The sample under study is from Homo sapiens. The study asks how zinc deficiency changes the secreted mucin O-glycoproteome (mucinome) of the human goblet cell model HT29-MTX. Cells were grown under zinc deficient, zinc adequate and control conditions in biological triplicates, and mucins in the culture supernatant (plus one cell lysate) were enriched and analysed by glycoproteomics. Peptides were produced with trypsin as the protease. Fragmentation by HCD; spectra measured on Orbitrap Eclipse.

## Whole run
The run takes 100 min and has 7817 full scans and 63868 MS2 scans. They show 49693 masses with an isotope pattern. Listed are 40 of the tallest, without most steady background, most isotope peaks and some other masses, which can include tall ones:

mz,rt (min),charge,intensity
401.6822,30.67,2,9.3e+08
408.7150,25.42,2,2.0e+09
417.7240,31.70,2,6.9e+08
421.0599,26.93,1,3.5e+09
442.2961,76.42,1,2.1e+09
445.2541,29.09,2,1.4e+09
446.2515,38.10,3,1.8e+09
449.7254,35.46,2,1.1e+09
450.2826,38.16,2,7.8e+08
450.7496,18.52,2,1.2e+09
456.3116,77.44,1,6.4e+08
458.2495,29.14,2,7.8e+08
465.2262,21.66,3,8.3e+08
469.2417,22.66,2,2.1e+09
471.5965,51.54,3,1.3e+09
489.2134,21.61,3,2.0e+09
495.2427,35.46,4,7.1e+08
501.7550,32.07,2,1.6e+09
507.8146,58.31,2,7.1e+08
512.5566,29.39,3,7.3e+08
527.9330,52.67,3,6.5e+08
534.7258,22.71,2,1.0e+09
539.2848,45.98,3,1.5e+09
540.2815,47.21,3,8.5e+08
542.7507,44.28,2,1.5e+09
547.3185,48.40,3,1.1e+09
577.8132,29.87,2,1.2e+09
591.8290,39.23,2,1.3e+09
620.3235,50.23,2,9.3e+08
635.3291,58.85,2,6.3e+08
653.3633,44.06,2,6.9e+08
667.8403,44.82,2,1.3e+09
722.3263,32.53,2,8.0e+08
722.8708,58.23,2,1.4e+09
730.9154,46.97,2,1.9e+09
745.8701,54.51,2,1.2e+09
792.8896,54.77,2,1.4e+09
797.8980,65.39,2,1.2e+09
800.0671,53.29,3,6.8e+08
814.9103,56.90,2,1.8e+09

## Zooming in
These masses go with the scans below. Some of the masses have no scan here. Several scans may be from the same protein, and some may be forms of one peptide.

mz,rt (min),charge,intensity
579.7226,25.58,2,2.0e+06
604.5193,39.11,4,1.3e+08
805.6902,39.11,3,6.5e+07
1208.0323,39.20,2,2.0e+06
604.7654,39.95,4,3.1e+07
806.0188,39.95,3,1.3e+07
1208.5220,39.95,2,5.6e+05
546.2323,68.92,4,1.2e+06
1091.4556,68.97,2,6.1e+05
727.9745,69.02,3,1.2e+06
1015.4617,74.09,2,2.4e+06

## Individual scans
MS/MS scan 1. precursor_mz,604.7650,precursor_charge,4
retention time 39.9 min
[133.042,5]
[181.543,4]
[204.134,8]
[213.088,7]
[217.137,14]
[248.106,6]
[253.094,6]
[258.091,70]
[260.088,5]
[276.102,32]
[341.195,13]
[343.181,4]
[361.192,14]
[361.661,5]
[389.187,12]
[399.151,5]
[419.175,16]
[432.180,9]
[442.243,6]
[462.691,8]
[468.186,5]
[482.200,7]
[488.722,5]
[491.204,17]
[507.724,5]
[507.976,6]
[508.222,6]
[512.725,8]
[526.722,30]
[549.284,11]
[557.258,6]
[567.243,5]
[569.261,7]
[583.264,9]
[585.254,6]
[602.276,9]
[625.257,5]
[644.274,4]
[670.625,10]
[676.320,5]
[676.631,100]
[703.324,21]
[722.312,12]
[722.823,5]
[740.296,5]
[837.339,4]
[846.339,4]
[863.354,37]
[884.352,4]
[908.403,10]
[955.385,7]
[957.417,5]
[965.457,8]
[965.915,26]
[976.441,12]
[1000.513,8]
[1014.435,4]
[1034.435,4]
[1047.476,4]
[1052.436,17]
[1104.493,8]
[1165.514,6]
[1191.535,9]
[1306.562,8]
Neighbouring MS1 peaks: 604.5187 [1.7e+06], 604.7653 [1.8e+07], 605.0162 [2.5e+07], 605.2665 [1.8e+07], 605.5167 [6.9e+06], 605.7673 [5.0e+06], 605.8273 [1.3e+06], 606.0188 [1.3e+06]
Fragment ions: 204.134 is y2, 341.195 is y3, 442.243 is y4, 602.276 is y5, 703.324 is y6, 863.354 is y7, 432.180 is y7++, 976.441 is y8, 488.722 is y8++, 1047.476 is y9, 1104.493 is y10, 1191.535 is y11, 1306.562 is y12, 722.312 is y13++, 908.403 is y17++, 965.915 is y18++, 644.274 is y18+++, 1014.435 is y19++, 676.631 is y19+++, 276.102 is b3, 389.187 is b4, 585.254 is y5-NH3, 846.339 is y7-NH3, 258.091 is b3-H2O, 583.264 is b6-H2O, 248.106 is a3, 361.192 is a4, 213.088 is PN(deam) internal, 253.094 is HD internal, 260.088 is DSG internal, 399.151 is PN(deam)GE internal, 133.042 is Imm-C(cam)
Proposed peptide: GSMIPN(deam)GESVHDSGAIC(cam)TC(cam)THGK
Conf.: 98%
Runners-up: none
From: Mucin-5AC (MUC5AC, P98088)

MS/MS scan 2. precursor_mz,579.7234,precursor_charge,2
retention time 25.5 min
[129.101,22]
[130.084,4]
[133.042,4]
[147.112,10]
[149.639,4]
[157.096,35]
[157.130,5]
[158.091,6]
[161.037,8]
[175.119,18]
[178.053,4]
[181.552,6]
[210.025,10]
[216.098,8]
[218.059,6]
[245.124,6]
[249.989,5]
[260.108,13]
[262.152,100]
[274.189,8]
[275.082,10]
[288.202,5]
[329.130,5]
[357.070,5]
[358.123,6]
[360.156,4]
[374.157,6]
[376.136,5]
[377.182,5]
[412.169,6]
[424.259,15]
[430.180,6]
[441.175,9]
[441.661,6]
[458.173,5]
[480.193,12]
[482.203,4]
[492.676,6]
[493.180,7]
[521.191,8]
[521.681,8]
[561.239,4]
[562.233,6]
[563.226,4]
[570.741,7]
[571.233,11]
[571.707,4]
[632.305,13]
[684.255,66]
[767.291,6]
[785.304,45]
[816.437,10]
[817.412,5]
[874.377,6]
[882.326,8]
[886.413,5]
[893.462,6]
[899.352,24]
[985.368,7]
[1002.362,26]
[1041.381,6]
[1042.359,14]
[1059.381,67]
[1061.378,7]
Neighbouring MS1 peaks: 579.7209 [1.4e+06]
Fragment ions: 175.119 is y1, 262.152 is y2, 377.182 is y3, 480.193 is y4, 684.255 is y6, 785.304 is y7, 899.352 is y8, 1002.362 is y9, 1059.381 is y10, 157.096 is b2, 260.108 is b3, 374.157 is b4, 158.091 is y1-NH3, 245.124 is y2-NH3, 360.156 is y3-NH3, 563.226 is y5-H2O, 767.291 is y7-H2O, 882.326 is y8-NH3, 441.175 is y8-H2O++, 441.661 is y8-NH3++, 492.676 is y9-H2O++, 1041.381 is y10-H2O, 1042.359 is y10-NH3, 521.191 is y10-H2O++, 521.681 is y10-NH3++, 458.173 is b5-NH3, 129.101 is a2, 216.098 is NT internal, 275.082 is GCN internal, 376.136 is GCNT internal, 493.180 is y9-H2O++ iso1
Proposed peptide: VGCNTCTCDSR
Conf.: 99%
Runners-up: none
From: Mucin-5AC (MUC5AC, P98088)

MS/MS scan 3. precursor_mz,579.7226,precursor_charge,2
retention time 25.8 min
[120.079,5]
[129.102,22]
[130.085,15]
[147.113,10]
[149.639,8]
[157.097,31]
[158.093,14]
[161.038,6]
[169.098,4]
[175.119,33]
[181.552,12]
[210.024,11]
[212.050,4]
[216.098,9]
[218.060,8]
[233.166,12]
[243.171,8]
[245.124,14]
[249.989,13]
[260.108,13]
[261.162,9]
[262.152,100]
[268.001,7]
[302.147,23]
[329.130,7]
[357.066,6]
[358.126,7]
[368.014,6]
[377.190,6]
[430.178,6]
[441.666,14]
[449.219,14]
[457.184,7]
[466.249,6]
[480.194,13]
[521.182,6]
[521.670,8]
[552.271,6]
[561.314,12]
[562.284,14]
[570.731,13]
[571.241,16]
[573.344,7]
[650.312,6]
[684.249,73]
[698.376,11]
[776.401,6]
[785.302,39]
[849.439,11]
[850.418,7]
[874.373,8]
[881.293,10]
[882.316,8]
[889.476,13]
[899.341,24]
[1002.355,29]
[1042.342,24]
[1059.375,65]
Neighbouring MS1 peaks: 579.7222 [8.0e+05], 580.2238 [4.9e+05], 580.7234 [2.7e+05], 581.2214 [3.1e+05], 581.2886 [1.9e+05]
The same precursor as scan 2 and at about the same time. Shared peaks include that scan's y1, y2, y4, y6, y7, y8, y9 and y10.
Fragment ions: 175.119 is y1, 262.152 is y2, 480.194 is y4, 684.249 is y6, 785.302 is y7, 899.341 is y8, 1002.355 is y9, 1059.375 is y10, 157.097 is b2, 260.108 is b3, 158.093 is y1-NH3, 245.124 is y2-NH3, 882.316 is y8-NH3, 441.666 is y8-NH3++, 1042.342 is y10-NH3, 521.182 is y10-H2O++, 521.670 is y10-NH3++, 457.184 is b5-H2O, 129.102 is a2, 161.038 is GC internal, 216.098 is NT internal, 218.060 is CN internal
Proposed peptide: VGCNTCTCDSR
Conf.: 99%
Runners-up: none
From: Mucin-5AC (MUC5AC, P98088)

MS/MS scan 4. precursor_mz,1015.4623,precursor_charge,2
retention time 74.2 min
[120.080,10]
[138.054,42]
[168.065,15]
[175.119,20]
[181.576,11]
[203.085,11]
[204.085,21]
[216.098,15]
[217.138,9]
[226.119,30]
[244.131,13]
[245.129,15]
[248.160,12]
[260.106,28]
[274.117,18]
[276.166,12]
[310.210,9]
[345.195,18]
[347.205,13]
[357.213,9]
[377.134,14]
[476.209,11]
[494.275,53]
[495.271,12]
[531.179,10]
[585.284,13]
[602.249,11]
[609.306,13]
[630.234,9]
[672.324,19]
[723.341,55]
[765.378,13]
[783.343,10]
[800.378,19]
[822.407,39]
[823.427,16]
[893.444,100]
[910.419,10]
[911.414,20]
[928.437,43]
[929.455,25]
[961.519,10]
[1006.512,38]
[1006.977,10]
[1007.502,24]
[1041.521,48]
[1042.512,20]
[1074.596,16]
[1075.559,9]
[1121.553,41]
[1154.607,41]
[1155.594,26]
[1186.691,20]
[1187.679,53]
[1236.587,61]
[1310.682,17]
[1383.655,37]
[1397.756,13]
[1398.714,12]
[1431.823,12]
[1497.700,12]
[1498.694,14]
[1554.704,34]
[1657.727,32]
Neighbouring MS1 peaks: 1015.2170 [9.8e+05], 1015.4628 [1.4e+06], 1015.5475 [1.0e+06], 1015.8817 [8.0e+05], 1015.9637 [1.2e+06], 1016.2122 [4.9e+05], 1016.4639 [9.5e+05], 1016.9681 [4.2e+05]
Fragment ions: 175.119 is y1, 276.166 is y2, 347.205 is y3, 494.275 is y4, 609.306 is y5, 723.341 is y6, 822.407 is y7, 893.444 is y8, 1121.553 is y10, 1236.587 is y11, 1383.655 is y12, 1497.700 is y13, 1554.704 is y14, 1657.727 is y15, 203.085 is b2, 260.106 is b3, 476.209 is b5, 630.234 is b7-NH3, 377.134 is CGLC internal, 120.080 is Imm-F, 1498.694 is y13 iso1
Proposed peptide: VCGLCGNFDDIAVNDFATR
Conf.: 99%
Runners-up: none
From: Mucin-5AC (MUC5AC, P98088)

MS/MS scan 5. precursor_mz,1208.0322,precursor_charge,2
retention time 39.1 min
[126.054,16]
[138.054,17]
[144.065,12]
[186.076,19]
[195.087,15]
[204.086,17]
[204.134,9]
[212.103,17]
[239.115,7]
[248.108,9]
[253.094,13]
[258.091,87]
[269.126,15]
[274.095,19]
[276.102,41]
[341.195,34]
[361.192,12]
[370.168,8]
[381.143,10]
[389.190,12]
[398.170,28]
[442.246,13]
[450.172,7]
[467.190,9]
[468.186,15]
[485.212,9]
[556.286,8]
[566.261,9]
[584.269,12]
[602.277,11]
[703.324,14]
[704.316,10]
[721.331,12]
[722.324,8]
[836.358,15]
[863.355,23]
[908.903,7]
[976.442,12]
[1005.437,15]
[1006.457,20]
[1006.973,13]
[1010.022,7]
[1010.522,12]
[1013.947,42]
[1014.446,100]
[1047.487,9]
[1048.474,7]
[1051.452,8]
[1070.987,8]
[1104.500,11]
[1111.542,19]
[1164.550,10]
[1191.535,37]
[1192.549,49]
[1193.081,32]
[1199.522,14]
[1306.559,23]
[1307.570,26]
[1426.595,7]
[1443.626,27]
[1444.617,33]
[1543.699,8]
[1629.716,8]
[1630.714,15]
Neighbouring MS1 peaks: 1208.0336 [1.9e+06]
Compared with scan 1, the neutral mass is about 0.98 Da lighter. Recurring here: that scan's y6, y7, y8, y9, y10, y11, y12 and y13++. Moved by the same mass, divided by the ion's charge: scan 1's y19++ to 1013.947.
Fragment ions: 204.134 is y2, 341.195 is y3, 442.246 is y4, 602.277 is y5, 703.324 is y6, 863.355 is y7, 976.442 is y8, 1047.487 is y9, 1104.500 is y10, 1191.535 is y11, 1306.559 is y12, 1443.626 is y13, 722.324 is y13++, 1629.716 is y15, 1013.947 is y19++, 276.102 is b3, 389.190 is b4, 584.269 is y5-H2O, 1426.595 is y13-NH3, 1005.437 is y19-NH3++, 258.091 is b3-H2O, 248.108 is a3, 361.192 is a4, 1199.522 is p-NH3++, 195.087 is HG internal, 212.103 is PN internal, 239.115 is TH internal, 253.094 is HD internal, 269.126 is PNG internal, 398.170 is PNGE internal, 1192.549 is y11 iso1, 1307.570 is y12 iso1, 1444.617 is y13 iso1, 1630.714 is y15 iso1
Proposed peptide: GSMIPNGESVHDSGAIC(cam)TC(cam)THGK
Conf.: 99%
Runners-up: none
From: Mucin-5AC (MUC5AC, P98088)

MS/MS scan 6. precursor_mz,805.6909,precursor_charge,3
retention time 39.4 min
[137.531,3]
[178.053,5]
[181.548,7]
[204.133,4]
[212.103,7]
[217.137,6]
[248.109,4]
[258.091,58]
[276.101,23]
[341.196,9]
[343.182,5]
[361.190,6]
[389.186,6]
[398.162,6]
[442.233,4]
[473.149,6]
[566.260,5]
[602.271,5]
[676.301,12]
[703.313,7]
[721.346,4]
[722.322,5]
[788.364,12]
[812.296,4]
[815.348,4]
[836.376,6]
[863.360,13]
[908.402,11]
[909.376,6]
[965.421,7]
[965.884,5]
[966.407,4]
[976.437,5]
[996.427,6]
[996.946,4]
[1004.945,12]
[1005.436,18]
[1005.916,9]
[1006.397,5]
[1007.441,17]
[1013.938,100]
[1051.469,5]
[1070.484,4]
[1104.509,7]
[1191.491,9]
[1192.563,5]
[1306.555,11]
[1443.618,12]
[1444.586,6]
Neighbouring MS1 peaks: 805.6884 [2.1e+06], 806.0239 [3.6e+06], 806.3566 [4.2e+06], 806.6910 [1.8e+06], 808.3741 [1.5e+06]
Same neutral mass as scan 5, at another charge and at about the same time. Recurring here: scan 5's y6, y7, y8, y10, y12, y13, y13++ and y19++.
Fragment ions: 204.133 is y2, 341.196 is y3, 442.233 is y4, 602.271 is y5, 703.313 is y6, 863.360 is y7, 976.437 is y8, 1104.509 is y10, 1306.555 is y12, 1443.618 is y13, 722.322 is y13++, 815.348 is y15++, 908.402 is y17++, 965.421 is y18++, 1013.938 is y19++, 1070.484 is y20++, 276.101 is b3, 389.186 is b4, 1004.945 is y19-H2O++, 1005.436 is y19-NH3++, 258.091 is b3-H2O, 248.109 is a3, 361.190 is a4, 212.103 is PN internal
Proposed peptide: GSMIPNGESVHDSGAIC(cam)TC(cam)THGK
Conf.: 99%
Runners-up: none
From: Mucin-5AC (MUC5AC, P98088)

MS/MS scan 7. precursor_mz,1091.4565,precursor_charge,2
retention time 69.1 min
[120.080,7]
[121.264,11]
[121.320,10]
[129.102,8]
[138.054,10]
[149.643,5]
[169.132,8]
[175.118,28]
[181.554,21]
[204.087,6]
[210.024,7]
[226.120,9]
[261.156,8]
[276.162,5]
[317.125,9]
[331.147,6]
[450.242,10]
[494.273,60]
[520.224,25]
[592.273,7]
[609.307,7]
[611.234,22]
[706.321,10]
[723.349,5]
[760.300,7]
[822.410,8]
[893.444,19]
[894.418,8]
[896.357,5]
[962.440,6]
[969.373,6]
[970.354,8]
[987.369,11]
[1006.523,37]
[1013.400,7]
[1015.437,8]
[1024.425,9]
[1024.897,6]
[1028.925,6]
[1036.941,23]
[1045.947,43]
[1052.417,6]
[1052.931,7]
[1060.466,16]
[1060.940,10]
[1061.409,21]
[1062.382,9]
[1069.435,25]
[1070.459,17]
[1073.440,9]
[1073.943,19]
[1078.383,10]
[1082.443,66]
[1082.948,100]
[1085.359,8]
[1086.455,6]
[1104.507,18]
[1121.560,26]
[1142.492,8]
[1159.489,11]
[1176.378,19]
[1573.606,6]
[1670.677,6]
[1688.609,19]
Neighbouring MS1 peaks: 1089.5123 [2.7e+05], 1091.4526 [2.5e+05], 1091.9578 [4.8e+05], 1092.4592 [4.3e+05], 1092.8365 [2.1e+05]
Compared with scan 4, this peptide measures about 151.99 Da heavier. The peaks in common include that scan's y1, y2, y4, y5, y6, y7, y8 and y10.
Fragment ions: 175.118 is y1, 276.162 is y2, 494.273 is y4, 609.307 is y5, 723.349 is y6, 822.410 is y7, 893.444 is y8, 1006.523 is y9, 1121.560 is y10, 317.125 is b3, 1176.378 is b10, 1573.606 is b14, 1688.609 is b15, 592.273 is y5-NH3, 706.321 is y6-NH3, 1082.443 is p-H2O++, 1082.948 is p-NH3++, 120.080 is Imm-F
Proposed peptide: VC(cam)GLC(cam)GNFDDIAVNDFATR, carrying a calcium ion in place of two protons (+37.947 Da) at an undetermined site
Conf.: 90%
Runners-up: none
From: Mucin-5AC (MUC5AC, P98088)

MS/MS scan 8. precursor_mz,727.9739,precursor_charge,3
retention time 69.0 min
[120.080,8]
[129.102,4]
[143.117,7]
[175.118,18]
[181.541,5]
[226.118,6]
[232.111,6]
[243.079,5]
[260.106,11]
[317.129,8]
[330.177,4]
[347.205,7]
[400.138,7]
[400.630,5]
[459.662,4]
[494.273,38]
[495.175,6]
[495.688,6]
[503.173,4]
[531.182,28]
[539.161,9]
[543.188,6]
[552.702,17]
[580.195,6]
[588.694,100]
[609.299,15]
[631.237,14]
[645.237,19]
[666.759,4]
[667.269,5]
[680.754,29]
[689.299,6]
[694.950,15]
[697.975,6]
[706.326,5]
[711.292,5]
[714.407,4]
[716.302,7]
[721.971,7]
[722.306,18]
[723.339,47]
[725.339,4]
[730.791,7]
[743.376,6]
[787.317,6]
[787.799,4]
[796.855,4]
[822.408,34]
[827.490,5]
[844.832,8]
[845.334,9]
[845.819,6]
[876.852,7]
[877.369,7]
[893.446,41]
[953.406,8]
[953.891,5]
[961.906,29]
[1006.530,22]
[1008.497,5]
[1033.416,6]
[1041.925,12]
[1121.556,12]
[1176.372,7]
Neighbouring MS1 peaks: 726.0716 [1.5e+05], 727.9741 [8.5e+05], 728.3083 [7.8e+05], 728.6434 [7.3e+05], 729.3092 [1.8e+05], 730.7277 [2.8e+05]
The same neutral mass as scan 7, at another charge and at about the same time. Recurring here: scan 7's y1, y4, y5, y6, y7, y8, y9 and y10.
Fragment ions: 175.118 is y1, 347.205 is y3, 494.273 is y4, 609.299 is y5, 723.339 is y6, 822.408 is y7, 893.446 is y8, 1006.530 is y9, 1121.556 is y10, 876.852 is y15++, 961.906 is y17++, 1041.925 is y18++, 694.950 is y18+++, 260.106 is b2, 317.129 is b3, 1176.372 is b10, 330.177 is y3-NH3, 1033.416 is y18-NH3++, 232.111 is a2, 721.971 is p-H2O+++, 722.306 is p-NH3+++, 120.080 is Imm-F
Proposed peptide: VC(cam)GLC(cam)GNFDDIAVNDFATR and a calcium ion in place of two protons (+37.947 Da), position not fixed by the fragments
Conf.: 90%
Runners-up: none
From: Mucin-5AC (MUC5AC, P98088)

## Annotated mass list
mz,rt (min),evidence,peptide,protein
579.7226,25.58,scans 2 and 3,VGCNTCTCDSR,MUC5AC
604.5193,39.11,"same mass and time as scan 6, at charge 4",GSMIPNGESVHDSGAIC(cam)TC(cam)THGK,MUC5AC
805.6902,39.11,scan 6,GSMIPNGESVHDSGAIC(cam)TC(cam)THGK,MUC5AC
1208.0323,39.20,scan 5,GSMIPNGESVHDSGAIC(cam)TC(cam)THGK,MUC5AC
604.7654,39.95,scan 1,GSMIPN(deam)GESVHDSGAIC(cam)TC(cam)THGK,MUC5AC
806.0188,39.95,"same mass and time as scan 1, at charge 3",GSMIPN(deam)GESVHDSGAIC(cam)TC(cam)THGK,MUC5AC
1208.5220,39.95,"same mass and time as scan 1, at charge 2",GSMIPN(deam)GESVHDSGAIC(cam)TC(cam)THGK,MUC5AC
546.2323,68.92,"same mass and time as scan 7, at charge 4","VC(cam)GLC(cam)GNFDDIAVNDFATR, carrying a calcium ion in place of two protons (+37.947 Da) at an undetermined site",MUC5AC
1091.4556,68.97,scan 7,VC(cam)GLC(cam)GNFDDIAVNDFATR with a calcium ion in place of two protons (+37.947 Da) (unlocalised),MUC5AC
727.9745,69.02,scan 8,VC(cam)GLC(cam)GNFDDIAVNDFATR with a calcium ion in place of two protons (+37.947 Da) (unlocalised),MUC5AC
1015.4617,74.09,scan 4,VCGLCGNFDDIAVNDFATR,MUC5AC

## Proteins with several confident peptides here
- Scans 1, 2, 3, 4, 5, 6, 7 and 8: 3 peptides of Mucin-5AC (MUC5AC, P98088). These scans cover residues 767-789, 880-890 and 1032-1050 of its 5654 residues.